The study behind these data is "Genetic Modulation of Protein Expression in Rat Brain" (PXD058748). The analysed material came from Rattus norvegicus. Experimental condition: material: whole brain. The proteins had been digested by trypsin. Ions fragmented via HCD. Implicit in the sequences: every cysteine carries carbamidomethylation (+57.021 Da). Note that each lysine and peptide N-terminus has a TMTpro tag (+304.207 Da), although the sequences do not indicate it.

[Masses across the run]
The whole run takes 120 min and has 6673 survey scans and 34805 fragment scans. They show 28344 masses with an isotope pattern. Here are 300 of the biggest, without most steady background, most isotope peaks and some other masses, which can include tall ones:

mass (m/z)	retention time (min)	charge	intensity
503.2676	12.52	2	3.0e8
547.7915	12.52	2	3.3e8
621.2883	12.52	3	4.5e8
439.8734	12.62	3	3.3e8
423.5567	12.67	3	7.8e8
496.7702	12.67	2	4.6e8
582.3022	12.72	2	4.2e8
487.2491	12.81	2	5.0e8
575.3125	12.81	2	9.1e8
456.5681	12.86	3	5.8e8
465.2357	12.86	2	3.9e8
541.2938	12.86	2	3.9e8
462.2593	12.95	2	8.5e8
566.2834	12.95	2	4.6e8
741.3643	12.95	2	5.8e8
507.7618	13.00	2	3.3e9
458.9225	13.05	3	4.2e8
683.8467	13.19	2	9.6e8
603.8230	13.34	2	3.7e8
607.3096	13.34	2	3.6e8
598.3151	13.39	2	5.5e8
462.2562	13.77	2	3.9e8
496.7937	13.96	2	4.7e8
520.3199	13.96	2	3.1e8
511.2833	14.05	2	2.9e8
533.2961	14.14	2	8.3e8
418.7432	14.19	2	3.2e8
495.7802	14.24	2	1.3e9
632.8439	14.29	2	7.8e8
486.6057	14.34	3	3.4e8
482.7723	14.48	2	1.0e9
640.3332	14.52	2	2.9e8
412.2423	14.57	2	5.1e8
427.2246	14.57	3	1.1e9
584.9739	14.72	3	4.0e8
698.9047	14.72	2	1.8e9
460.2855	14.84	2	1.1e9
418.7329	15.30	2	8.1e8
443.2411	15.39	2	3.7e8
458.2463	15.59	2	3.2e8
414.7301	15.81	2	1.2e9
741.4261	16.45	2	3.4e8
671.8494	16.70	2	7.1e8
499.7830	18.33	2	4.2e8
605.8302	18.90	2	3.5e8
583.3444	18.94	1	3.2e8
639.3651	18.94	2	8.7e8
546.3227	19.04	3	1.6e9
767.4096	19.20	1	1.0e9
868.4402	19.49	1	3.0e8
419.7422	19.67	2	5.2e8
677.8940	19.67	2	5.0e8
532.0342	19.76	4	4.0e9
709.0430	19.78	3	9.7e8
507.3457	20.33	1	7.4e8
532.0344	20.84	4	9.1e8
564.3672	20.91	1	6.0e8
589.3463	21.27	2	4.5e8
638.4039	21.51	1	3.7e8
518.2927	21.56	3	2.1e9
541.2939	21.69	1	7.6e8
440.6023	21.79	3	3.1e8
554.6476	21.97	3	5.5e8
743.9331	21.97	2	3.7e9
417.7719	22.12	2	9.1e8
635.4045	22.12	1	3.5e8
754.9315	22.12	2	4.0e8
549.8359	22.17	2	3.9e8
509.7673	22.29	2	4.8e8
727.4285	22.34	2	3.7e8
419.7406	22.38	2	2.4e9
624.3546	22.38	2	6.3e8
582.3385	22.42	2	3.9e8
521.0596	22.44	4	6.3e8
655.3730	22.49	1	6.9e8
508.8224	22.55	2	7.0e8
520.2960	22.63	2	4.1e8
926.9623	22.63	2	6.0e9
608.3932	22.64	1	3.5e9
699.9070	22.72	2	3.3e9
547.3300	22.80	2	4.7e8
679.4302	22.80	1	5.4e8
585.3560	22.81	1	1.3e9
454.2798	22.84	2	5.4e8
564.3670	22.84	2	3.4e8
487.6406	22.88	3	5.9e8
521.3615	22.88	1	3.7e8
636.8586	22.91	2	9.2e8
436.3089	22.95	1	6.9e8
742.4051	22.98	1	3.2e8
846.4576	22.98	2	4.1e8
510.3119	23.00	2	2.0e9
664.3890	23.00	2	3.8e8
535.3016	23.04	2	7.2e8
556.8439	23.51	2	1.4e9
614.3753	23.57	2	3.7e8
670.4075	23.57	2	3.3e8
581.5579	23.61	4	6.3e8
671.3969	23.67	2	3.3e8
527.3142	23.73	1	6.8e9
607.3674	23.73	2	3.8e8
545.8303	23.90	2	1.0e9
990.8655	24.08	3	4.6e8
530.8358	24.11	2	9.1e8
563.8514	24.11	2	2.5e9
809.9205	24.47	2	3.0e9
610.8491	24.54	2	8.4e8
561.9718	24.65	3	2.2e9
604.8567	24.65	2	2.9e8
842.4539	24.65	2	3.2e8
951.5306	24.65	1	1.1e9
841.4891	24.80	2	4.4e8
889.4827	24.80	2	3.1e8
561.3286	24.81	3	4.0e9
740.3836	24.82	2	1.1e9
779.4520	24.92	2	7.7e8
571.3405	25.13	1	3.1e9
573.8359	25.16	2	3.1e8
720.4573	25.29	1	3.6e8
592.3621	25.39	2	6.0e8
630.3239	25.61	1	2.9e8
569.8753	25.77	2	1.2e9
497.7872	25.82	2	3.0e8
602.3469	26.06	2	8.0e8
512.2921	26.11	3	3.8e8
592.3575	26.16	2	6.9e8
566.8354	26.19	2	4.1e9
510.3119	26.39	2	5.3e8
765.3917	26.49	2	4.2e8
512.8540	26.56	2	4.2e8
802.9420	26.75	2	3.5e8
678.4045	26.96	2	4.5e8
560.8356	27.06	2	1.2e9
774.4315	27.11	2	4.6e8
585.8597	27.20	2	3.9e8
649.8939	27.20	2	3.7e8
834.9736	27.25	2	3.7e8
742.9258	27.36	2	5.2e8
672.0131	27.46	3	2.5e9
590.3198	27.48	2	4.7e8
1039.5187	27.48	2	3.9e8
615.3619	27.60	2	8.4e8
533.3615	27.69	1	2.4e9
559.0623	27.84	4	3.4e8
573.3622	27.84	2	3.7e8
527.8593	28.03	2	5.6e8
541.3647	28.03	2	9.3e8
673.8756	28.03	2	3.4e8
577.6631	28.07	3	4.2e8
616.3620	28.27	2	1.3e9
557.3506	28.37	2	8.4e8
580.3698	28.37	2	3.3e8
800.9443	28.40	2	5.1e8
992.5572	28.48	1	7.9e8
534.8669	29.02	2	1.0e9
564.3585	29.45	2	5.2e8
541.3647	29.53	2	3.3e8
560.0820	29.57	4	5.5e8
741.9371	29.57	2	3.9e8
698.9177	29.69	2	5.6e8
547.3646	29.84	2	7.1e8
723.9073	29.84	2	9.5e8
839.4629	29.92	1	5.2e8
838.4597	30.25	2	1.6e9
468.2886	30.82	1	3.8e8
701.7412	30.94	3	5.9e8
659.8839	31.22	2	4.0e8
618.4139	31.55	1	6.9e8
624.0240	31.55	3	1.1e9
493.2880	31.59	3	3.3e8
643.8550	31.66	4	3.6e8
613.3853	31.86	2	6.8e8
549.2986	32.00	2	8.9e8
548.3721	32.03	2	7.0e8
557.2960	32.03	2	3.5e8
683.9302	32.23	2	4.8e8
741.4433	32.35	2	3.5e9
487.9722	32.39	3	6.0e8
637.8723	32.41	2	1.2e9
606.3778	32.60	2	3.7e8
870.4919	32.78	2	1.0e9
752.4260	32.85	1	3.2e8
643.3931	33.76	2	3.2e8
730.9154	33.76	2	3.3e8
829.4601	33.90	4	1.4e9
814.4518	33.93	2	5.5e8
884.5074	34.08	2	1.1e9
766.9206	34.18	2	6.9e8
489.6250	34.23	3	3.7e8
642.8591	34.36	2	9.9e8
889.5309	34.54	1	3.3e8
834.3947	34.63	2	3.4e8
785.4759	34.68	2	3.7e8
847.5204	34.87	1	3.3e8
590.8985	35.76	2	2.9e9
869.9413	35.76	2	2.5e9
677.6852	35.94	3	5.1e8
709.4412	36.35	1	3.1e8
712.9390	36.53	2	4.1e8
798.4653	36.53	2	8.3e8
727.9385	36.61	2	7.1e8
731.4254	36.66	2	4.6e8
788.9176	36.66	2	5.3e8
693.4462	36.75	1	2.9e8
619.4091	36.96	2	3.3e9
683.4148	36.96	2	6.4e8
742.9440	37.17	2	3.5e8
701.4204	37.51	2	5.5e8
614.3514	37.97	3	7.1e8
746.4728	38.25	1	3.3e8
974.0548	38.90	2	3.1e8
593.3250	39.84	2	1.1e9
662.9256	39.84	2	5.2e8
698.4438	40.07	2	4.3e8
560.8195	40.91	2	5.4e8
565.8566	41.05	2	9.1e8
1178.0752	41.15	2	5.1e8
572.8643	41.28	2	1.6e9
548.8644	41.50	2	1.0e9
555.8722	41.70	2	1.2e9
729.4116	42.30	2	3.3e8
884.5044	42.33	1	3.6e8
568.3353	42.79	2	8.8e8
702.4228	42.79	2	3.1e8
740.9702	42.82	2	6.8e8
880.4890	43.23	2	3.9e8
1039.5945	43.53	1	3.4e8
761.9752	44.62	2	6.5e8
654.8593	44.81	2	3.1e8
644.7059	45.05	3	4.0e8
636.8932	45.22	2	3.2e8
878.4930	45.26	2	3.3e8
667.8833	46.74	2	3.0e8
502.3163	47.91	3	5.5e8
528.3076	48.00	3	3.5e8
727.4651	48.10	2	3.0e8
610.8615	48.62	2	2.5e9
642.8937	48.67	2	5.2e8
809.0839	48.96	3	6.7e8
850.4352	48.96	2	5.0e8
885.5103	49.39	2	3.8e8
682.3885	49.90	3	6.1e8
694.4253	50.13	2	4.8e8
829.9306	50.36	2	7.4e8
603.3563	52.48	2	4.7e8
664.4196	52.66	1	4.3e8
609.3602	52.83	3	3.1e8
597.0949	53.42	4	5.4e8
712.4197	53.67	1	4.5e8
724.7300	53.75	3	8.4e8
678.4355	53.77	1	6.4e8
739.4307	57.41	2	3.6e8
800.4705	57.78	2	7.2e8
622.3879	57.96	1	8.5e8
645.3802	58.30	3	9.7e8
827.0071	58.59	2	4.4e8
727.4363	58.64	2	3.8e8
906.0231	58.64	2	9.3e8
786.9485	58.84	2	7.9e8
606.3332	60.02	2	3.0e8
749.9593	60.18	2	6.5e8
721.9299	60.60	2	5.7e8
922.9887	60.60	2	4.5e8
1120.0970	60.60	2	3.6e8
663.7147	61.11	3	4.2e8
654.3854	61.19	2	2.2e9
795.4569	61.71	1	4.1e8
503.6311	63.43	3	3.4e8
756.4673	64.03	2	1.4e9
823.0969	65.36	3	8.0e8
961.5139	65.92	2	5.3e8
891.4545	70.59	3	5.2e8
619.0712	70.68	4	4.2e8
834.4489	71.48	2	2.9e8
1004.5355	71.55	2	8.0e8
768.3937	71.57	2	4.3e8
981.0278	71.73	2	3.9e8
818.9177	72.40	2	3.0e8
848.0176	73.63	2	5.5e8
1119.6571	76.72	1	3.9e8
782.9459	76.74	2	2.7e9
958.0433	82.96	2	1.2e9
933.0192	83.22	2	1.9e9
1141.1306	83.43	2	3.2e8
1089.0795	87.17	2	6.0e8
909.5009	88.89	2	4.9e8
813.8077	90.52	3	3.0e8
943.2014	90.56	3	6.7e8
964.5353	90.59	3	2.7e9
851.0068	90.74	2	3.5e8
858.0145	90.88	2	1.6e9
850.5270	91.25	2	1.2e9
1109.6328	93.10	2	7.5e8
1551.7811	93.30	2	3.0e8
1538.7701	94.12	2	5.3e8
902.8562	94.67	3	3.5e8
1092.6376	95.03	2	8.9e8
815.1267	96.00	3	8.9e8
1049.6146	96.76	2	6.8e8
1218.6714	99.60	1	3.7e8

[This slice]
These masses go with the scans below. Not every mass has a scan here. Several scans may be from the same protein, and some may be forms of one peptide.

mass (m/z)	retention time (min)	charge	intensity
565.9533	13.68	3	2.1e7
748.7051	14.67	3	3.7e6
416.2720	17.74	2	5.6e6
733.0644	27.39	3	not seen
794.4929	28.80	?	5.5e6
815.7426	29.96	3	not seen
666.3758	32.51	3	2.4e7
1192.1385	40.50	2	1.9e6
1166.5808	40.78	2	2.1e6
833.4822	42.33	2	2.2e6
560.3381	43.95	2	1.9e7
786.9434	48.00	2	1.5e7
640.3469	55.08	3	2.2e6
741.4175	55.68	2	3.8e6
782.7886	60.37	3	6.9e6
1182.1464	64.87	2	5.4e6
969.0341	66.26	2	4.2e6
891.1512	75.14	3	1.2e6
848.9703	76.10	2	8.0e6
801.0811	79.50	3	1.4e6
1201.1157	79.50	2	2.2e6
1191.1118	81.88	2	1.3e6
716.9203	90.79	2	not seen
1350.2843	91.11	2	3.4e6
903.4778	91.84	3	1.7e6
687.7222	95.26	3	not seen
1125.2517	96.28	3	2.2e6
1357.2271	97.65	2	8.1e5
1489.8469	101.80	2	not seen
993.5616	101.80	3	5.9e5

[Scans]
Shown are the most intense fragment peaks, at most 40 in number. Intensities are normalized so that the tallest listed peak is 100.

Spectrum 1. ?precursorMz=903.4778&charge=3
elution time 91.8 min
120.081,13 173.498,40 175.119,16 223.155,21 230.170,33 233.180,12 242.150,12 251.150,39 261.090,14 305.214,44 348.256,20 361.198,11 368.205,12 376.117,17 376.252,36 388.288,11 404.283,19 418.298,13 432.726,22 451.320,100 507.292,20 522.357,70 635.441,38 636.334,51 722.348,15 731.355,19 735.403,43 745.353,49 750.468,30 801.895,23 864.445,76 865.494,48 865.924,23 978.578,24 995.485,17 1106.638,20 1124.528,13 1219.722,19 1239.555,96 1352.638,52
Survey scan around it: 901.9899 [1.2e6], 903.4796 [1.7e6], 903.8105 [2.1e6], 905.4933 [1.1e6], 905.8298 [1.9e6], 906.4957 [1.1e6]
Possible identities:
1. AMEVEMEDLHLQIDDIAK 99%
Source protein: Unconventional myosin-XVIIIa (Myo18a, D3ZFD0)
Fragment annotation: y1 (451.320), y2 (522.357), y3 (635.441), y4 (750.468), y5 (865.494), y6 (978.578), y7 (1106.638), y8 (1219.722), b1 (376.252), b2 (507.292), b3 (636.334), b4 (735.403), b5 (864.445), b6 (995.485), b7 (1124.528), b8 (1239.555), b9 (1352.638), b10^2 (745.353), b11^2 (801.895), b12^2 (865.924), a1 (348.256), internal-LH-CO (223.155), internal-LQ (242.150), internal-LH (251.150), internal-ME (261.090), internal-MED (376.117), tag ion (305.214)

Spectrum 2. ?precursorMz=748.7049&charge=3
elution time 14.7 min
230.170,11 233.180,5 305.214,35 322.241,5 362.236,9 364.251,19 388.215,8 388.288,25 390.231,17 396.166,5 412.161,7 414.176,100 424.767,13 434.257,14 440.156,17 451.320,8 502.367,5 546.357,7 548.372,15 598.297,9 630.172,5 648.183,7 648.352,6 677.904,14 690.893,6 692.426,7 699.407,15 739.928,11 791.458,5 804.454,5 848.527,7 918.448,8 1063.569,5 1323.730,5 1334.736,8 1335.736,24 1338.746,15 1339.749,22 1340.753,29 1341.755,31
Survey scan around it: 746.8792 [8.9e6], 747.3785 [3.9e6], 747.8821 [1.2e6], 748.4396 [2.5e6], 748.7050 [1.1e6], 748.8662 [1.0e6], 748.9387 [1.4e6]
Possible identities:
1. EPSGQDPHGDEPQDK 90%
Source protein: Paternally-expressed gene 3 protein (Peg3, A0A8I5Y6D0)
Fragment annotation: y1 (451.320), y4 (791.458), b1 (434.257), b6 (918.448), tag ion (305.214)
Probable co-eluting peptide: EVDRPGSK, charge 2, m/z 748.44; its peaks: b3 (648.352), y4 (692.426), b4 (804.454), y5 (848.527)

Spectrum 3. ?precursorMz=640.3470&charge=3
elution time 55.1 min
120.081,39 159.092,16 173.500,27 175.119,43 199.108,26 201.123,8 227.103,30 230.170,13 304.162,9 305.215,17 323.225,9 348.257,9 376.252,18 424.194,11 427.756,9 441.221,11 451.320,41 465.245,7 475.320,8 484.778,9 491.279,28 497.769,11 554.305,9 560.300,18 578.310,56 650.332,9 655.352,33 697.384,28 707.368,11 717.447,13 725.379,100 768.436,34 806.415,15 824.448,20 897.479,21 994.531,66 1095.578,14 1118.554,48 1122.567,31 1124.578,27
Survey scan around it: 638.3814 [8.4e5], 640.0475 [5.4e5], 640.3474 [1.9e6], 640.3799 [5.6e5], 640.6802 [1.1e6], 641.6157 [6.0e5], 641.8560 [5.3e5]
Possible identities:
1. ADSFVTPEITLHER 99%
Source protein: BCLAF1 and THRAP3 family member 3 (Bclaf3, B2GUW9)
Fragment annotation: y1 (175.119), y2 (304.162), y3 (441.221), y4 (554.305), y5 (655.352), y6 (768.436), y7 (897.479), y8 (994.531), y8^2 (497.769), y9 (1095.578), b1 (376.252), b2 (491.279), b3 (578.310), b4 (725.379), b5 (824.448), y3-NH3 (424.194), b3-H2O (560.300), b4-H2O (707.368), a1 (348.257), a4 (697.384), internal-TP (199.108), internal-VT (201.123), internal-PE (227.103), imm F (120.081), tag ion (305.215)

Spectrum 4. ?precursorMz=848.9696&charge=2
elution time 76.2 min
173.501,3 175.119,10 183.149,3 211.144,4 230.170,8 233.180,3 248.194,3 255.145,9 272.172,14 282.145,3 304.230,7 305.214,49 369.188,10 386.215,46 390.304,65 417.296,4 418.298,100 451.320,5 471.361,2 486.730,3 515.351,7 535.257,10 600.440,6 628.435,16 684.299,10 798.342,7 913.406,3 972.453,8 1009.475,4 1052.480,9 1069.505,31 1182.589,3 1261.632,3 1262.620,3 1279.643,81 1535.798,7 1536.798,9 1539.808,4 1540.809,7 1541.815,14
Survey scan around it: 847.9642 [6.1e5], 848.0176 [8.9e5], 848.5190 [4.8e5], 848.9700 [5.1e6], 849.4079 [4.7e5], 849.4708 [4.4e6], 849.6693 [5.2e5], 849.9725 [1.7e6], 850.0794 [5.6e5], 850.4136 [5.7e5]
Possible identities:
1. IPLPPSWTDNPR 99%
Source protein: Ankyrin 1 (Ank1, A0ABK0LZJ1)
Fragment annotation: y1 (175.119), y2 (272.172), y3 (386.215), y8 (972.453), y8^2 (486.730), y9 (1069.505), y9^2 (535.257), y10 (1182.589), y11 (1279.643), b1 (418.298), b2 (515.351), b3 (628.435), y2-NH3 (255.145), y3-NH3 (369.188), y9-NH3 (1052.480), y11-H2O (1261.632), y11-NH3 (1262.620), a1 (390.304), a3 (600.440), internal-PL-CO (183.149), internal-PL (211.144), internal-PPS (282.145), internal-PPSWTD (684.299), tag ion (305.214)

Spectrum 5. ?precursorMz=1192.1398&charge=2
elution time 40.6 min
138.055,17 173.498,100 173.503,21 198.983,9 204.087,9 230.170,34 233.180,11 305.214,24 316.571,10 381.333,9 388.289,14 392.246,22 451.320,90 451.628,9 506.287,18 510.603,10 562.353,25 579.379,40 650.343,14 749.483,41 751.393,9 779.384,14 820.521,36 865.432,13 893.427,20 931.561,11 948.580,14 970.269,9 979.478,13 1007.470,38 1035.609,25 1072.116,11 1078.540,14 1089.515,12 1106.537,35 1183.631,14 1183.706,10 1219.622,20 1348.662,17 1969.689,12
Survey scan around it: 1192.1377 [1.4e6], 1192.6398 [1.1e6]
Possible identities:
1. SNGSENNVLESQAGIQK 99%
Source protein: Glutamate receptor ionotropic, delta-2 (Grid2, Q63226)
Fragment annotation: y1 (451.320), y2 (579.379), y4 (749.483), y5 (820.521), y6 (948.580), y7 (1035.609), b1 (392.246), b2 (506.287), b4 (650.343), b5 (779.384), b6 (893.427), b7 (1007.470), b8 (1106.537), b9 (1219.622), b10 (1348.662), y2-NH3 (562.353), y6-NH3 (931.561), b8-NH3 (1089.515), a5 (751.393), a6 (865.432), a7 (979.478), a8 (1078.540), p-NH3^2 (1183.631), tag ion (305.214)

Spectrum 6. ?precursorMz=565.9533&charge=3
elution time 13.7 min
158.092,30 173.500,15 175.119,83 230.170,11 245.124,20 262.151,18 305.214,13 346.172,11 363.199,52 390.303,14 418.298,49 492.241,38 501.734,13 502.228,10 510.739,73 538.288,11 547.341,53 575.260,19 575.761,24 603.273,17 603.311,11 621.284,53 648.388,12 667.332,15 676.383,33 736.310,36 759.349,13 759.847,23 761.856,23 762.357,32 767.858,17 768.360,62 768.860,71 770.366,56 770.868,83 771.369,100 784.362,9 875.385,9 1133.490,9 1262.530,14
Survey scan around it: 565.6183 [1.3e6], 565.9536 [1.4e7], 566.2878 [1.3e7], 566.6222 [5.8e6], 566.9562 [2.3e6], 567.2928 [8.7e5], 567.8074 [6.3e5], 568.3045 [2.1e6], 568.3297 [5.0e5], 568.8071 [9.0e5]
Possible identities:
1. LEEQRDEETSR 99%
Source protein: Unconventional myosin-XVIIIa (Myo18a, D3ZFD0)
Fragment annotation: y1 (175.119), y2 (262.151), y3 (363.199), y4 (492.241), y5 (621.284), y6 (736.310), y8^2 (510.739), y9^2 (575.260), b1 (418.298), b2 (547.341), b3 (676.383), b6^2 (538.288), b8^2 (667.332), y1-NH3 (158.092), y2-NH3 (245.124), y3-NH3 (346.172), y5-H2O (603.273), y7-NH3 (875.385), y8-H2O^2 (501.734), y8-NH3^2 (502.228), a1 (390.303), a3 (648.388), tag ion (305.214), y9^2 isotope (575.761)

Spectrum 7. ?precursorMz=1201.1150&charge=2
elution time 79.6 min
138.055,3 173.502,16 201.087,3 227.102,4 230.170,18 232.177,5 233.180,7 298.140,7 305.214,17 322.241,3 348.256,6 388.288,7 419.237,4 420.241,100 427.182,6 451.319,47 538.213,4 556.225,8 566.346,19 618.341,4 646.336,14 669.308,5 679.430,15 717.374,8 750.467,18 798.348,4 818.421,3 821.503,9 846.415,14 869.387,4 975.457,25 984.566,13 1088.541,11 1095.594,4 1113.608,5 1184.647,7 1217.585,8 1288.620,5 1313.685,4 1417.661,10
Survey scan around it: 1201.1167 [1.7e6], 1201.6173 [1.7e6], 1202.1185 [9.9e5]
Possible identities:
1. DPEAEEIEAEYAALDK 99%
Source protein: Ankyrin repeat and IBR domain-containing protein 1 (Ankib1, D4A731)
Fragment annotation: y1 (451.319), y2 (566.346), y3 (679.430), y4 (750.467), y5 (821.503), y6 (984.566), y7 (1113.608), y8 (1184.647), y9 (1313.685), b1 (420.241), b3 (646.336), b4 (717.374), b5 (846.415), b6 (975.457), b7 (1088.541), b8 (1217.585), b9 (1288.620), b10 (1417.661), y7-H2O (1095.594), a3 (618.341), a5 (818.421), internal-EA (201.087), internal-PE (227.102), internal-PEA (298.140), internal-PEAE (427.182), internal-PEAEE (556.225), internal-PEAEEI (669.308), tag ion (305.214)

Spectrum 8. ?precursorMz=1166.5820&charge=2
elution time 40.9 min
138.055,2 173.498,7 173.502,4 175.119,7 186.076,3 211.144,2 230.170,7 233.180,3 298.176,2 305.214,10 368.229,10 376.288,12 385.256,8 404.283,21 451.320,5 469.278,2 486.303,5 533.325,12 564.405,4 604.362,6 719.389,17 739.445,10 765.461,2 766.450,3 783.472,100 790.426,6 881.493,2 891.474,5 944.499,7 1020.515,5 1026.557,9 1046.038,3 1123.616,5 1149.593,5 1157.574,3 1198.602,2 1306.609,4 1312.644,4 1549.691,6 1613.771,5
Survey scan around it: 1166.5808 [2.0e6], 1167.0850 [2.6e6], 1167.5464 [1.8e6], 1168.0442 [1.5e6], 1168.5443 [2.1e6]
Possible identities:
1. VEADATENGDQDPVTTPLR 99%
Source protein: Bridge-like lipid transfer protein family member 3A (Bltp3a, A0A8I5ZTR4)
Fragment annotation: y1 (175.119), y3 (385.256), y4 (486.303), y7 (783.472), y9 (1026.557), y11 (1198.602), y12 (1312.644), y15 (1613.771), b1 (404.283), b2 (533.325), b3 (604.362), b4 (719.389), b5 (790.426), b6 (891.474), b7 (1020.515), b10 (1306.609), b12 (1549.691), y3-NH3 (368.229), y4-NH3 (469.278), y7-H2O (765.461), y7-NH3 (766.450), a1 (376.288), p-H2O^2 (1157.574), internal-PL (211.144), internal-PVT (298.176), tag ion (305.214)

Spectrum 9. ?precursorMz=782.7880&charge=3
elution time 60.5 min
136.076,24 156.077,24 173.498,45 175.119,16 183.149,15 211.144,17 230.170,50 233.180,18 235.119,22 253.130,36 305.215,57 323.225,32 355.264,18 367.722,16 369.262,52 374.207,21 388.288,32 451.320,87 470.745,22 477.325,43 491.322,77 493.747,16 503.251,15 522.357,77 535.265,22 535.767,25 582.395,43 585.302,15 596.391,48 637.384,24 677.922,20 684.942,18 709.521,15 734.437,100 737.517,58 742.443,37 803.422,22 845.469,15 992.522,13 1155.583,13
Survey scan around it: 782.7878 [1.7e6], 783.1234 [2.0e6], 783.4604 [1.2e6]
Possible identities:
1. KPFPLYEEPDAK 99%
Source protein: A-kinase anchor protein 8 (Akap8, Q63014)
Fragment annotation: y1 (451.320), y2 (522.357), y3 (637.384), y4 (734.437), y4^2 (367.722), y6 (992.522), y7 (1155.583), b1 (737.517), b1^2 (369.262), b3^2 (491.322), b5^2 (596.391), b6^2 (677.922), b7^2 (742.443), y5-H2O (845.469), a1 (709.521), internal-PL-CO (183.149), internal-PL (211.144), internal-PLY (374.207), internal-PLYE (503.251), imm Y (136.076), tag ion (305.215)

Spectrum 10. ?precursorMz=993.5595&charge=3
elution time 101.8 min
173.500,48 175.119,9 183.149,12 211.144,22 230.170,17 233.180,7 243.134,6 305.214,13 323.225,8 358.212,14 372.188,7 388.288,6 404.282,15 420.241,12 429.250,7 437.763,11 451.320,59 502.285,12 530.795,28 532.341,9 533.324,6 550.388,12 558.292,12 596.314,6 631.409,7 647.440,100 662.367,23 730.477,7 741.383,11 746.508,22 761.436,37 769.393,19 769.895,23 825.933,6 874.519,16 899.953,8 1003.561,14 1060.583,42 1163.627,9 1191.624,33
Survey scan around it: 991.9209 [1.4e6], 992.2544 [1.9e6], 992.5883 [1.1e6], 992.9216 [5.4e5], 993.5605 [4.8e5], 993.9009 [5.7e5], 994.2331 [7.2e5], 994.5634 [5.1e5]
Possible identities:
1. DIEVLEGMPLFAELSGNLVPVK 99%
Source protein: Ankyrin 1 (Ank1, A0ABK0LZJ1)
Fragment annotation: y1 (451.320), y2 (550.388), y3 (647.440), y4 (746.508), b1 (420.241), b2 (533.324), b3 (662.367), b4 (761.436), b5 (874.519), b6 (1003.561), b7 (1060.583), b8 (1191.624), a8 (1163.627), internal-PL-CO (183.149), internal-PL (211.144), internal-IE (243.134), internal-PLF (358.212), internal-LSGN (372.188), internal-PLFA (429.250), internal-PLFAE (558.292), tag ion (305.214)

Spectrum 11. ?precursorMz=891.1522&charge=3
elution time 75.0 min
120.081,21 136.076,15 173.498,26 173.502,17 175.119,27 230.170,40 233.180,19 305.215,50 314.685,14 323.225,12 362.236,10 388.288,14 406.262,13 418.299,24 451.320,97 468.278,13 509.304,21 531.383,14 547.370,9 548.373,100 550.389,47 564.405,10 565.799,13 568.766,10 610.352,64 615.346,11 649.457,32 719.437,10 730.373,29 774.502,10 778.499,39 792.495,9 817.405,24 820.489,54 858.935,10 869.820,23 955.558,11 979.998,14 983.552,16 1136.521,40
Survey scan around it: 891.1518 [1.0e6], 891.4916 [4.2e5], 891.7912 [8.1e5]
Possible identities:
1. GFTPLYM[Oxidation]AAQENHLEVVK 99%
Source protein: Ankyrin 1 (Ank1, A0ABK0LZJ1)
Fragment annotation: y1 (451.320), y2 (550.389), y3 (649.457), y4 (778.499), b1 (362.236), b2 (509.304), b3 (610.352), b5 (820.489), b6 (983.552), a5 (792.495), a6 (955.558), p-CH4SO^3 (869.820), imm F (120.081), imm Y (136.076), tag ion (305.215)

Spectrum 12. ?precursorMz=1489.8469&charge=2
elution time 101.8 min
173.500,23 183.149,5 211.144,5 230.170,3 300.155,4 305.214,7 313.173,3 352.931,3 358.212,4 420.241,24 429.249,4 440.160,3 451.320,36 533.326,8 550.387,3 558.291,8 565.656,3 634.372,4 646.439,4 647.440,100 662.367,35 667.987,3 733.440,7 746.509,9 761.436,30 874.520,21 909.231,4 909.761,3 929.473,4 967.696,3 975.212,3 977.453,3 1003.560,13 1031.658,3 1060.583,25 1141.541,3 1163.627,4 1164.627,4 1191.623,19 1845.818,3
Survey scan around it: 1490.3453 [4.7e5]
Same neutral mass as scan 10, in a different charge state and at about the same time. The peaks in common include scan 10's b5, b6, b7, b8, y1, y2, y3 and y4.
Possible identities:
1. DIEVLEGMPLFAELSGNLVPVK 99%
Source protein: Ankyrin 1 (Ank1, A0ABK0LZJ1)
Fragment annotation: y1 (451.320), y2 (550.387), y3 (647.440), y4 (746.509), b1 (420.241), b2 (533.326), b3 (662.367), b4 (761.436), b5 (874.520), b6 (1003.560), b7 (1060.583), b8 (1191.623), a3 (634.372), a4 (733.440), a8 (1163.627), internal-PL-CO (183.149), internal-PL (211.144), internal-LEG (300.155), internal-PLF (358.212), internal-PLFA (429.249), internal-PLFAE (558.291), tag ion (305.214), a8 isotope (1164.627)

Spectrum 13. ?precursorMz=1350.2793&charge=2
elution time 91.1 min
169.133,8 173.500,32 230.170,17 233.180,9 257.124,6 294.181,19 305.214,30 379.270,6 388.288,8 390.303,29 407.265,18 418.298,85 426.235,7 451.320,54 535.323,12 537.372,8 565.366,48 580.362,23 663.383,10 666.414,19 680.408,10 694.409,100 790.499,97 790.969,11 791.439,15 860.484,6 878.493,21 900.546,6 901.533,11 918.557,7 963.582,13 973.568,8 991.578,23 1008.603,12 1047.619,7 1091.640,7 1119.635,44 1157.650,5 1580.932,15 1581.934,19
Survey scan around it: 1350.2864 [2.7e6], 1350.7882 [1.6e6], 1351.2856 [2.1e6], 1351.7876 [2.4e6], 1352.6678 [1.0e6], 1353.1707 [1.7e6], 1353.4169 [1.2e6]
Possible identities:
1. LFEPSLQPPVIQQQPLEK 99%
Source protein: Nonsense-mediated mRNA decay factor (Smg7, D4ACJ3)
Fragment annotation: y1 (451.320), y2 (580.362), y4 (790.499), y5 (918.557), y11 (1580.932), y11^2 (790.969), b1 (418.298), b2 (565.366), b3 (694.409), b5 (878.493), b6 (991.578), b7 (1119.635), y5-H2O (900.546), y5-NH3 (901.533), y7-NH3 (1157.650), b5-H2O (860.484), b6-H2O (973.568), a1 (390.303), a2 (537.372), a3 (666.414), a6 (963.582), a7 (1091.640), internal-QQ (257.124), internal-PPV (294.181), internal-PPVI (407.265), internal-PSLQ (426.235), internal-PPVIQ (535.323), internal-PPVIQQ (663.383), tag ion (305.214), y11 isotope (1581.934)

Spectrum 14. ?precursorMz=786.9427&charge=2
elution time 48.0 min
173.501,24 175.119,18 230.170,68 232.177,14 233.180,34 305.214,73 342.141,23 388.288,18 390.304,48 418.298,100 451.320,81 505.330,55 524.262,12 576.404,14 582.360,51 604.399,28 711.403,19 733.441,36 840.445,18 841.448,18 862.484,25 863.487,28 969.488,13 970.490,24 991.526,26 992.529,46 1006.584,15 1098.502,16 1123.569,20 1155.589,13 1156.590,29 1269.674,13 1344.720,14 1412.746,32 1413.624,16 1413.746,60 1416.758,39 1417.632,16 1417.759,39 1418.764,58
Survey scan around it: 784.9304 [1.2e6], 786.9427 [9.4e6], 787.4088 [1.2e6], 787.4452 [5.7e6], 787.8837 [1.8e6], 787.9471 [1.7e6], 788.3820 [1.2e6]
Possible identities:
1. LSVEEEMK 99%
Source protein: Potassium channel tetramerization domain containing 8 (Kctd8, A0ABK0LAW4)
Fragment annotation: y1 (451.320), y2 (582.360), y3 (711.403), y4 (840.445), y5 (969.488), y7 (1155.589), b1 (418.298), b2 (505.330), b3 (604.399), b4 (733.441), b5 (862.484), b6 (991.526), a1 (390.304), a3 (576.404), tag ion (305.214), y4 isotope (841.448), b5 isotope (863.487)

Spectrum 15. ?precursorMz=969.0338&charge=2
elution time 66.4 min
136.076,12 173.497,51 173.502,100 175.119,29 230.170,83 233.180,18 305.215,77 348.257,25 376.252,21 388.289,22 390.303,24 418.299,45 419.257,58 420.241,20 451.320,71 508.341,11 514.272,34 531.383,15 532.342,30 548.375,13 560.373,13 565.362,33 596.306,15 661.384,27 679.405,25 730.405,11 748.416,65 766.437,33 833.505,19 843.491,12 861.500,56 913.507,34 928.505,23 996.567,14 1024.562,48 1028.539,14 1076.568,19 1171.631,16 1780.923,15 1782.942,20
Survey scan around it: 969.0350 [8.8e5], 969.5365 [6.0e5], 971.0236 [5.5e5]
Possible identities:
1. NLESLYFSNNK 99%
Source protein: Volume-regulated anion channel subunit LRRC8D (Lrrc8d, Q5U308)
Fragment annotation: y1 (451.320), y2 (565.362), y3 (679.405), y4 (766.437), y5 (913.507), y6 (1076.568), b1 (419.257), b2 (532.342), b3 (661.384), b4 (748.416), b5 (861.500), b6 (1024.562), b7 (1171.631), b4-H2O (730.405), b5-H2O (843.491), a5 (833.505), a6 (996.567), imm Y (136.076), tag ion (305.215)

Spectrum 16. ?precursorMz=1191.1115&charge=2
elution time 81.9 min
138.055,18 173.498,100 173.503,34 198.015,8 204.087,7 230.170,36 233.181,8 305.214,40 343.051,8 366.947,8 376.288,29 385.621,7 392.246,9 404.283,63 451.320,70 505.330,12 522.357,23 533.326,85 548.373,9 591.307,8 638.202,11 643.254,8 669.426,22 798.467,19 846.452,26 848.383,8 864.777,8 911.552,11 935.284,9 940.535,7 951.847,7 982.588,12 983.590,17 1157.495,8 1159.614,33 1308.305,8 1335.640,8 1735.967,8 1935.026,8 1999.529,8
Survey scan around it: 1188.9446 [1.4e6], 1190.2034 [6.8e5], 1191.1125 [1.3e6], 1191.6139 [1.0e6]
Possible identities:
1. VEPTDGSFM[Oxidation]DAIEFAK 99%
Source protein: Hydroxyacid-oxoacid transhydrogenase, mitochondrial (Adhfe1, Q4QQW3)
Fragment annotation: y1 (451.320), y2 (522.357), y3 (669.426), y4 (798.467), y5 (911.552), y6 (982.588), b1 (404.283), b2 (533.326), b5 (846.452), b10-CH4SO (1335.640), a1 (376.288), a2 (505.330), tag ion (305.214)

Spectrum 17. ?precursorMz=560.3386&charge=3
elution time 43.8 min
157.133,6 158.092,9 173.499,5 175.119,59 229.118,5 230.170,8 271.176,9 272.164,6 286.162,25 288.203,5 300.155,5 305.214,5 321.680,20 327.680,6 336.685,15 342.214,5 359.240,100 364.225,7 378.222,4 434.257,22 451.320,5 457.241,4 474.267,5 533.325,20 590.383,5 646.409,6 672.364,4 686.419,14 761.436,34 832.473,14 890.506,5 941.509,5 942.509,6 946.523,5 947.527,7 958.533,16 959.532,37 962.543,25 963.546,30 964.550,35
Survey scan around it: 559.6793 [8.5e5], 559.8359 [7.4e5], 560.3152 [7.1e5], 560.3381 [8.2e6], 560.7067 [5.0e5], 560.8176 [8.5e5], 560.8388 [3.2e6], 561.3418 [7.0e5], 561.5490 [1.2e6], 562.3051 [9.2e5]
Possible identities: no confident match

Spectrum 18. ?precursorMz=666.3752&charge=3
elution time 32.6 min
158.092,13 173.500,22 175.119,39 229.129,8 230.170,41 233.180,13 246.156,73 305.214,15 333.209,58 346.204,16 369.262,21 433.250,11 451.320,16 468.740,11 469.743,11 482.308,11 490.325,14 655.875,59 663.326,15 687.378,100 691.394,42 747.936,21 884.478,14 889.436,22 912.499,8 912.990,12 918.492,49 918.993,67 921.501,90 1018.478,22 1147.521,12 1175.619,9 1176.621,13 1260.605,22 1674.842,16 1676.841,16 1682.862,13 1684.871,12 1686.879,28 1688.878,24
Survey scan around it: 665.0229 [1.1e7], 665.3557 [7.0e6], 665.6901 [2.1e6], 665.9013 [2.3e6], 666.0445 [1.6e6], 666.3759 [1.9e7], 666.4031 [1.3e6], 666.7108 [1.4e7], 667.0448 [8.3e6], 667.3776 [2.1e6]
Possible identities:
1. KLEESDALQEAR 99%
Source protein: Mitochondrial import inner membrane translocase subunit TIM44 (Timm44, O35094)
Fragment annotation: y1 (175.119), y2 (246.156), y6 (687.378), y8 (889.436), y9 (1018.478), y10 (1147.521), y11 (1260.605), b1^2 (369.262), b3^2 (490.325), b6^2 (655.875), b7^2 (691.394), b8^2 (747.936), y1-NH3 (158.092), y2-NH3 (229.129), tag ion (305.214)

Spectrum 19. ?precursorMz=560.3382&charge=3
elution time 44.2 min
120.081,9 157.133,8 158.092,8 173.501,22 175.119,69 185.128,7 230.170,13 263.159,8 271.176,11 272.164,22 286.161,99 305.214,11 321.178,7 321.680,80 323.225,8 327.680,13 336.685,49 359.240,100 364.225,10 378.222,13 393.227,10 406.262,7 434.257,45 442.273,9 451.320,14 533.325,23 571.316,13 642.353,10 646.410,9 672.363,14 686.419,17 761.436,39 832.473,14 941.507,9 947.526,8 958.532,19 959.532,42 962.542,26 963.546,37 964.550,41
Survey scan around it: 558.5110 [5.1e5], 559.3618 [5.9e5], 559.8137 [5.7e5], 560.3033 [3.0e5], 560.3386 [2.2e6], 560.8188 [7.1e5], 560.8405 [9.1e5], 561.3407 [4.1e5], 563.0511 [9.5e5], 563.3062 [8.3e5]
Possible identities:
1. HTELRKMR 60%
Source protein: Zinc finger protein 236 (Zfp236, A0A8I6AB41), if the peptide is right
Fragment annotation: y1 (175.119), b1 (442.273), b2^2 (272.164), b3 (672.363), b3^2 (336.685), b4^2 (393.227), y1-NH3 (158.092), b2-H2O^2 (263.159), b3-H2O^2 (327.680), tag ion (305.214)

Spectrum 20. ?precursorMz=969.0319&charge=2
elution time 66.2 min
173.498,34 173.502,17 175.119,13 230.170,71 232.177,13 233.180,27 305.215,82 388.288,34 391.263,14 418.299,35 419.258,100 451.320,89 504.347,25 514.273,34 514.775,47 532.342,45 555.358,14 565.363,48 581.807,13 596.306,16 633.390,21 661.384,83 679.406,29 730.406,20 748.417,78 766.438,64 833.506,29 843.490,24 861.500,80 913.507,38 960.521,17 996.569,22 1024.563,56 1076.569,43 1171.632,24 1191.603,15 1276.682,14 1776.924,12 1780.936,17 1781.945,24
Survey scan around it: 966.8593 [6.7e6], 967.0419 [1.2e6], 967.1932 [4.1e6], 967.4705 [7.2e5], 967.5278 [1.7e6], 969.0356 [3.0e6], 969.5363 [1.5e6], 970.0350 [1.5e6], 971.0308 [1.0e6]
The same precursor as scan 15 and at about the same time. Shared peaks include scan 15's b6, b7, y1, y2, y3, y4, y5 and y6.
Possible identities:
1. NLESLYFSNNK 99%
Source protein: Volume-regulated anion channel subunit LRRC8D (Lrrc8d, Q5U308)
Fragment annotation: y1 (451.320), y2 (565.363), y3 (679.406), y4 (766.438), y5 (913.507), y6 (1076.569), y8 (1276.682), b1 (419.258), b2 (532.342), b3 (661.384), b4 (748.417), b5 (861.500), b6 (1024.563), b7 (1171.632), b4-H2O (730.406), b5-H2O (843.490), a1 (391.263), a2 (504.347), a3 (633.390), a5 (833.506), a6 (996.569), p-NH3^2 (960.521), tag ion (305.215)

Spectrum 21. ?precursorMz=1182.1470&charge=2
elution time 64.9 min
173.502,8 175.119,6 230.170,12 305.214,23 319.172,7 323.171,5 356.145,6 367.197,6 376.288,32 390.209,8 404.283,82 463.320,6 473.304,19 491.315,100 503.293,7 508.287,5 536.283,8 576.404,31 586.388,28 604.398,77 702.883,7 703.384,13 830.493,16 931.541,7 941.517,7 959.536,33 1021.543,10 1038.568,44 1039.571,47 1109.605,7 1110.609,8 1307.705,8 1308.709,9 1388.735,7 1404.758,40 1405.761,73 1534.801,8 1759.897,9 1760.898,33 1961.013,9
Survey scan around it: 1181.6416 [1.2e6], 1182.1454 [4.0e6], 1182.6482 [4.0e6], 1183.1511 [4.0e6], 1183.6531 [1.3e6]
Possible identities:
1. VSLPEEPPTAPPQNVIASGR 99%
Source protein: Sidekick cell adhesion molecule 2 (Sdk2, A0A0G2K999)
Fragment annotation: y1 (175.119), y3 (319.172), y4 (390.209), y5 (503.293), y9 (941.517), y10 (1038.568), y11 (1109.605), y13 (1307.705), y14 (1404.758), y14^2 (702.883), y17 (1759.897), b1 (404.283), b2 (491.315), b3 (604.398), b5 (830.493), b6 (959.536), y10-NH3 (1021.543), b2-H2O (473.304), b3-H2O (586.388), a1 (376.288), a2 (463.320), a3 (576.404), a6 (931.541), internal-PPQ (323.171), internal-PEE (356.145), internal-PPTA (367.197), internal-PPQNV (536.283), tag ion (305.214), y10 isotope (1039.571), y11 isotope (1110.609), y13 isotope (1308.709)

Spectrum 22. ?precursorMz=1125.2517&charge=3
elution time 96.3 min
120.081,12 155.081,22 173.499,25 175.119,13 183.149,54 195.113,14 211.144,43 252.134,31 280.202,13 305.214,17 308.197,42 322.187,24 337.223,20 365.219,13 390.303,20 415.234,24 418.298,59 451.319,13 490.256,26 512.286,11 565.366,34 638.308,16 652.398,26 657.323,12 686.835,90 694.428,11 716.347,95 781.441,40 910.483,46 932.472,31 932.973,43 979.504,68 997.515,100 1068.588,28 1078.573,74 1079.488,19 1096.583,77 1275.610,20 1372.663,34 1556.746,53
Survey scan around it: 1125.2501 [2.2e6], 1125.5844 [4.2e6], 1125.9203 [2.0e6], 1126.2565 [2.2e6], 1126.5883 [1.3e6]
Possible identities:
1. IFSEESVPLFGPPLPSPPVFTDHQEFR 99%
Source protein: GTPase activating Rap/RanGAP domain-like 3 (Garnl3, A0A8I5ZUD1)
Fragment annotation: y1 (175.119), y2 (322.187), y5 (716.347), y8 (1079.488), y10 (1275.610), y10^2 (638.308), y11 (1372.663), y11^2 (686.835), y13 (1556.746), y16^2 (932.472), b1 (418.298), b2 (565.366), b3 (652.398), b4 (781.441), b5 (910.483), b6 (997.515), b7 (1096.583), b6-H2O (979.504), b7-H2O (1078.573), a1 (390.303), a7 (1068.588), internal-GP (155.081), internal-PL-CO (183.149), internal-PP (195.113), internal-PL (211.144), internal-GPP (252.134), internal-PPL (308.197), internal-GPPL (365.219), internal-PLFG (415.234), internal-PLFGP (512.286), internal-PPVFTD (657.323), imm F (120.081), tag ion (305.214), y16^2 isotope (932.973)

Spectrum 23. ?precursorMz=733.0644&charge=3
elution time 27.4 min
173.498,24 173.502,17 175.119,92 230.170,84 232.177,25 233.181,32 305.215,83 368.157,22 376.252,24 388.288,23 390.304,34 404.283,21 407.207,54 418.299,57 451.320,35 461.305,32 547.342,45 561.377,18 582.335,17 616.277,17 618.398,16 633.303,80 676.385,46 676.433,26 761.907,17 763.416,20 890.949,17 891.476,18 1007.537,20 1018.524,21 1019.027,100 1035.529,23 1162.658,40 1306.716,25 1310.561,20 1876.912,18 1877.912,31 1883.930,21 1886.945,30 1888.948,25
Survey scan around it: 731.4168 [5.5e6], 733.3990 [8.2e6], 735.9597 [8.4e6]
Possible identities:
1. LEESQGSPKPETMR 99%
Source protein: GTPase activating Rap/RanGAP domain-like 3 (Garnl3, A0A8I5ZUD1)
Fragment annotation: y1 (175.119), y3 (407.207), y5 (633.303), y7 (1162.658), y9 (1306.716), b1 (418.299), b2 (547.342), b3 (676.385), b4 (763.416), b5 (891.476), b7 (1035.529), y5-NH3 (616.277), a1 (390.304), a7 (1007.537), tag ion (305.215)

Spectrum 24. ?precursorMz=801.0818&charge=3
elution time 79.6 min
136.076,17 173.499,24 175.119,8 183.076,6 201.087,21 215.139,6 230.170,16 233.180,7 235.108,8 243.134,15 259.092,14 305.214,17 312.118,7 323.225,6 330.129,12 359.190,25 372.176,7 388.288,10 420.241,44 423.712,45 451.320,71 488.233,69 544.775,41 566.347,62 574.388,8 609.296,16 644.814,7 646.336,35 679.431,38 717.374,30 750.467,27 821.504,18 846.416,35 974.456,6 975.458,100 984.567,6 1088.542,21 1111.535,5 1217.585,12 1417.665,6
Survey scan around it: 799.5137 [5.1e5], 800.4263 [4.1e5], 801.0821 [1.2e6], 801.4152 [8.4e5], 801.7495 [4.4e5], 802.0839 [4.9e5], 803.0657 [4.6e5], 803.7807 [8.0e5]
The same neutral mass as scan 7, in a different charge state and at about the same time. Shared peaks include that scan's b8, b10, y1, y2, y3, y4, y5 and y6.
Possible identities:
1. DPEAEEIEAEYAALDK 99%
Source protein: Ankyrin repeat and IBR domain-containing protein 1 (Ankib1, D4A731)
Fragment annotation: y1 (451.320), y2 (566.347), y3 (679.431), y4 (750.467), y5 (821.504), y6 (984.567), b1 (420.241), b3 (646.336), b4 (717.374), b5 (846.416), b6 (975.458), b7 (1088.542), b8 (1217.585), b10 (1417.665), internal-EA-H2O (183.076), internal-EA (201.087), internal-EI-CO (215.139), internal-YA (235.108), internal-EI (243.134), internal-EE (259.092), internal-EAE-H2O (312.118), internal-EAE (330.129), internal-EEI (372.176), imm Y (136.076), tag ion (305.214)

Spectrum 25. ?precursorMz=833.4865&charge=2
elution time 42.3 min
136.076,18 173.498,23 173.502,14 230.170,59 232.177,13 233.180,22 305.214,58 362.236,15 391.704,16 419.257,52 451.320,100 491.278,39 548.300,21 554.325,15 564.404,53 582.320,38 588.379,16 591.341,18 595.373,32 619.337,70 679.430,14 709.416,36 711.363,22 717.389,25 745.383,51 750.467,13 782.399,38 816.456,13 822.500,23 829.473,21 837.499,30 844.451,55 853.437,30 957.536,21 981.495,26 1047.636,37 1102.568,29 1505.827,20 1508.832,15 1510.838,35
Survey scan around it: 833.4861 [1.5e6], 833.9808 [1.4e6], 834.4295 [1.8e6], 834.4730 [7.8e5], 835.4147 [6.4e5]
Possible identities:
1. GEQPISADLK 99%
Source protein: SOS Ras/Rho guanine nucleotide exchange factor 2 (Sos2, A0ABK0M1M3)
Fragment annotation: y1 (451.320), y2 (564.404), y3 (679.430), y4 (750.467), y5 (837.499), y5^2 (419.257), y7 (1047.636), b1 (362.236), b2 (491.278), b3 (619.337), b5 (829.473), b8 (1102.568), a3 (591.341), tag ion (305.214)

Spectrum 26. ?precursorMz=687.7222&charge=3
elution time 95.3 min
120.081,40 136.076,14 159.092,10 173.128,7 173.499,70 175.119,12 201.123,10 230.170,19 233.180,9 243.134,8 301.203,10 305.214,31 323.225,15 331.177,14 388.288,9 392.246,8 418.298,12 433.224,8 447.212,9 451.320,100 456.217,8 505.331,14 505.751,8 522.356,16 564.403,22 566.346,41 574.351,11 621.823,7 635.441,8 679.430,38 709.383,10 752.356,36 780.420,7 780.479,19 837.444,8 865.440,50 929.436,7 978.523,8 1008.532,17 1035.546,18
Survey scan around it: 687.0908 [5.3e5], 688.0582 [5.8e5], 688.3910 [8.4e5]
Possible identities:
1. TECGLLGFVTDLK 99%
Source protein: Plasma membrane calcium-transporting ATPase 4 (Atp2b4, Q64542)
Fragment annotation: y1 (451.320), y2 (564.403), y3 (679.430), y4 (780.479), b4 (752.356), b5 (865.440), b6 (978.523), b7 (1035.546), a5 (837.444), internal-VT-CO (173.128), internal-VT (201.123), imm F (120.081), tag ion (305.214)

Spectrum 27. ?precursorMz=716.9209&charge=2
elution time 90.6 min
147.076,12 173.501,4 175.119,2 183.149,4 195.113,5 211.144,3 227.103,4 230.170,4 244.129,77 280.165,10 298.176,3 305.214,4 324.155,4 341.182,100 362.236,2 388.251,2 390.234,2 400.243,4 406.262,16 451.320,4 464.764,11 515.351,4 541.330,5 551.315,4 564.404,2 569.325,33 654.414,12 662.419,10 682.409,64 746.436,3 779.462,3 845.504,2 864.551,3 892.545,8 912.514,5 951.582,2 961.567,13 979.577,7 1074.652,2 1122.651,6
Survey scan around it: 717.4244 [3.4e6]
Possible identities:
1. TYLPLSLPPQ 99%
Source protein: ATP synthase F(0) complex subunit 8 (Mt-atp8, P11608)
Fragment annotation: y1 (147.076), y2 (244.129), y3 (341.182), b1 (406.262), b2 (569.325), b3 (682.409), b4 (779.462), b5 (892.545), b6 (979.577), y2-NH3 (227.103), y3-NH3 (324.155), b2-H2O (551.315), b6-H2O (961.567), b7-H2O (1074.652), a2 (541.330), a3 (654.414), a5 (864.551), a6 (951.582), internal-LP-CO (183.149), internal-PP (195.113), internal-LP (211.144), internal-PLS-H2O (280.165), internal-PLS (298.176), tag ion (305.214)

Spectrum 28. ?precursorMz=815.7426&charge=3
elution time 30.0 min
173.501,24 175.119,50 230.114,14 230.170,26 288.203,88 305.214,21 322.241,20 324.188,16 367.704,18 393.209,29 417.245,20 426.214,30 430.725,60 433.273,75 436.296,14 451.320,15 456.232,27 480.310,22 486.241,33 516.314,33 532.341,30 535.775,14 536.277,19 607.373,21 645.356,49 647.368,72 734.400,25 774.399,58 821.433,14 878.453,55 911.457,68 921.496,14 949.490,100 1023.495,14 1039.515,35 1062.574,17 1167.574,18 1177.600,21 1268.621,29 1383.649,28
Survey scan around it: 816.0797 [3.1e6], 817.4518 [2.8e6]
Possible identities:
1. QVDSSGAIDTQQHEEVELR 99%
Source protein: Ankyrin 1 (Ank1, A0ABK0LZJ1)
Fragment annotation: y1 (175.119), y2 (288.203), y3 (417.245), y4 (516.314), y5 (645.356), y6 (774.399), y7 (911.457), y7^2 (456.232), y8 (1039.515), y9 (1167.574), y10 (1268.621), y11 (1383.649), b1 (433.273), b2 (532.341), b3 (647.368), b4 (734.400), b5 (821.433), b6 (878.453), b7 (949.490), b8 (1062.574), b9 (1177.600), a7 (921.496), internal-TQ (230.114), tag ion (305.214)

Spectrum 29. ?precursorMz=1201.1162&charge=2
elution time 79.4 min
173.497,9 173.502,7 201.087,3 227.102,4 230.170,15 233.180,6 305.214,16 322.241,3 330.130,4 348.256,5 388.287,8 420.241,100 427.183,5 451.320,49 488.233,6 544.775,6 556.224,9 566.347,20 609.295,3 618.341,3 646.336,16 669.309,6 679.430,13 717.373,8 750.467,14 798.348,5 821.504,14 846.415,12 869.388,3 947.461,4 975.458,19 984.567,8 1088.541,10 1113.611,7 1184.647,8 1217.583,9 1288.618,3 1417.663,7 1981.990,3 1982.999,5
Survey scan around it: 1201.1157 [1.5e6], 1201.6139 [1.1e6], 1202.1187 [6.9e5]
The same precursor as scan 7 and at about the same time. Recurring here: scan 7's y1, y2, y3, y4, y5, y6, y7 and y8.
Possible identities:
1. DPEAEEIEAEYAALDK 99%
Source protein: Ankyrin repeat and IBR domain-containing protein 1 (Ankib1, D4A731)
Fragment annotation: y1 (451.320), y2 (566.347), y3 (679.430), y4 (750.467), y5 (821.504), y6 (984.567), y7 (1113.611), y8 (1184.647), y15 (1981.990), b1 (420.241), b3 (646.336), b4 (717.373), b5 (846.415), b6 (975.458), b7 (1088.541), b8 (1217.583), b9 (1288.618), b10 (1417.663), a3 (618.341), a6 (947.461), internal-EA (201.087), internal-PE (227.102), internal-EAE (330.130), internal-PEAE (427.183), internal-PEAEE (556.224), internal-PEAEEI (669.309), tag ion (305.214), y15 isotope (1982.999)

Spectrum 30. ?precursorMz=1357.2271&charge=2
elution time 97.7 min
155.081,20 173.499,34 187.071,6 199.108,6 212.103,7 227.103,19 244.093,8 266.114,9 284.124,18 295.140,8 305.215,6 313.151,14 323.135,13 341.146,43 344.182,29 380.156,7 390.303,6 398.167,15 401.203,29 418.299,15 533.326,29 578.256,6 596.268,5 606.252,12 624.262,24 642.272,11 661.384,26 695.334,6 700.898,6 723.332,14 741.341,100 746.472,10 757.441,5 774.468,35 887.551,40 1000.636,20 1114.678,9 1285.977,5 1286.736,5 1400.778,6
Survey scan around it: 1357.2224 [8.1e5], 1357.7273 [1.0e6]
Possible identities:
1. LDQILLNGNNITM[Oxidation]LVPGGEGPEV 90%
Source protein: U6 snRNA-associated Sm-like protein LSm5 (Lsm5, A6JDZ7)
Fragment annotation: y3 (344.182), y4 (401.203), y8 (741.341), b1 (418.299), b2 (533.326), b3 (661.384), b4 (774.468), b5 (887.551), b6 (1000.636), b7 (1114.678), y8-H2O (723.332), b4-NH3 (757.441), a1 (390.303), a4 (746.472), internal-PG (155.081), internal-GE (187.071), internal-PE-CO (199.108), internal-PGG (212.103), internal-PE (227.103), internal-DQ (244.093), internal-EGP-H2O (266.114), internal-EGP (284.124), internal-PGGE (341.146), internal-PGGEG (398.167), tag ion (305.215)

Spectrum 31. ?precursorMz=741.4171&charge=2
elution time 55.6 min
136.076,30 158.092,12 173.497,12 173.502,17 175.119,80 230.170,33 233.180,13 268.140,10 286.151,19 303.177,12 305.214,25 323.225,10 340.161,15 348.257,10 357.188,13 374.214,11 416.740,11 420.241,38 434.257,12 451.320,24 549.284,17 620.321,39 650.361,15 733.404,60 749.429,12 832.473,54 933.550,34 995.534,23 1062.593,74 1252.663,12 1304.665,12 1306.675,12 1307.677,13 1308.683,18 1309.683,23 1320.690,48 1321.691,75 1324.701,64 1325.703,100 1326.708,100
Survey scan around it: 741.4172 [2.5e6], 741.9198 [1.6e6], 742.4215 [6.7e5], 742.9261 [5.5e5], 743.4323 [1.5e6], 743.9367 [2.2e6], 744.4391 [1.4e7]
Possible identities:
1. DEAIVYLAQR 99%
Source protein: F-box/LRR-repeat protein 15 (Fbxl15, D4ABB4)
Fragment annotation: y1 (175.119), y2 (303.177), y3 (374.214), y5 (650.361), y6 (749.429), y8 (933.550), y9 (1062.593), b1 (420.241), b2 (549.284), b3 (620.321), b4 (733.404), b5 (832.473), b6 (995.534), y1-NH3 (158.092), y2-NH3 (286.151), y3-NH3 (357.188), imm Y (136.076), tag ion (305.214)

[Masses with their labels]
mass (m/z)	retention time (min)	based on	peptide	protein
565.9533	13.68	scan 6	LEEQRDEETSR	Myo18a
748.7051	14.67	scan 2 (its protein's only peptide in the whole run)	EPSGQDPHGDEPQDK	Peg3 (rests on one peptide)
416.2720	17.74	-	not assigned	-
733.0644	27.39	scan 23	LEESQGSPKPETMR	Garnl3
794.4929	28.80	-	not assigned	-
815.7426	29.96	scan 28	QVDSSGAIDTQQHEEVELR	Ank1
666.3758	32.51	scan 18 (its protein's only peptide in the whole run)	KLEESDALQEAR	Timm44 (rests on one peptide)
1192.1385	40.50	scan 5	SNGSENNVLESQAGIQK	Grid2
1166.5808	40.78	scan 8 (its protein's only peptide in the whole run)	VEADATENGDQDPVTTPLR	Bltp3a (rests on one peptide)
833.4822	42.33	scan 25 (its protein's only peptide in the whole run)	GEQPISADLK	Sos2 (rests on one peptide)
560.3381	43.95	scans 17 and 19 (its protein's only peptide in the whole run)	HTELRKMR (uncertain)	Zfp236, if the peptide is right (rests on one peptide)
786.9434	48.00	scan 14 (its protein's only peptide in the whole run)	LSVEEEMK	Kctd8 (rests on one peptide)
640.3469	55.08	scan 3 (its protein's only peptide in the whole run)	ADSFVTPEITLHER	Bclaf3 (rests on one peptide)
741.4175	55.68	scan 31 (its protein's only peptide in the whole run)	DEAIVYLAQR	Fbxl15 (rests on one peptide)
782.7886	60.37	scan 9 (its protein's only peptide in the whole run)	KPFPLYEEPDAK	Akap8 (rests on one peptide)
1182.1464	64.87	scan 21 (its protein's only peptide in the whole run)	VSLPEEPPTAPPQNVIASGR	Sdk2 (rests on one peptide)
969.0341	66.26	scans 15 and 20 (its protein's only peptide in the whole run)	NLESLYFSNNK	Lrrc8d (rests on one peptide)
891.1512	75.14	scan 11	GFTPLYM[Oxidation]AAQENHLEVVK	Ank1
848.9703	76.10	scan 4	IPLPPSWTDNPR	Ank1
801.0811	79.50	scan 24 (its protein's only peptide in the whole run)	DPEAEEIEAEYAALDK	Ankib1 (rests on one peptide)
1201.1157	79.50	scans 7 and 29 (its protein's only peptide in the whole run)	DPEAEEIEAEYAALDK	Ankib1 (rests on one peptide)
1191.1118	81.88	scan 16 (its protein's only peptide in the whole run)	VEPTDGSFM[Oxidation]DAIEFAK	Adhfe1 (rests on one peptide)
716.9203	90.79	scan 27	TYLPLSLPPQ	Mt-atp8
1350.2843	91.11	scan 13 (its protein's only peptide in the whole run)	LFEPSLQPPVIQQQPLEK	Smg7 (rests on one peptide)
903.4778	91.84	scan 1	AMEVEMEDLHLQIDDIAK	Myo18a
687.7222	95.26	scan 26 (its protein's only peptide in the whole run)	TECGLLGFVTDLK	Atp2b4 (rests on one peptide)
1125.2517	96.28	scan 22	IFSEESVPLFGPPLPSPPVFTDHQEFR	Garnl3
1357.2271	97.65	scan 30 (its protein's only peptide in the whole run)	LDQILLNGNNITM[Oxidation]LVPGGEGPEV	Lsm5 (rests on one peptide)
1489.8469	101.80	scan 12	DIEVLEGMPLFAELSGNLVPVK	Ank1
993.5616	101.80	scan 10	DIEVLEGMPLFAELSGNLVPVK	Ank1

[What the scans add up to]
- Scans 1 and 6: 2 peptides of Unconventional myosin-XVIIIa (Myo18a, D3ZFD0). These scans cover residues 1170-1180 and 1698-1715 of its 2044 residues.
- Scans 4, 10, 11, 12 and 28: 4 peptides of Ankyrin 1 (Ank1, A0ABK0LZJ1). These scans cover residues 144-161, 1190-1201, 1325-1346 and 1861-1879 of its 1907 residues.
- Scans 22 and 23: 2 peptides of GTPase activating Rap/RanGAP domain-like 3 (Garnl3, A0A8I5ZUD1). These scans cover residues 447-473 and 1040-1053 of its 1116 residues.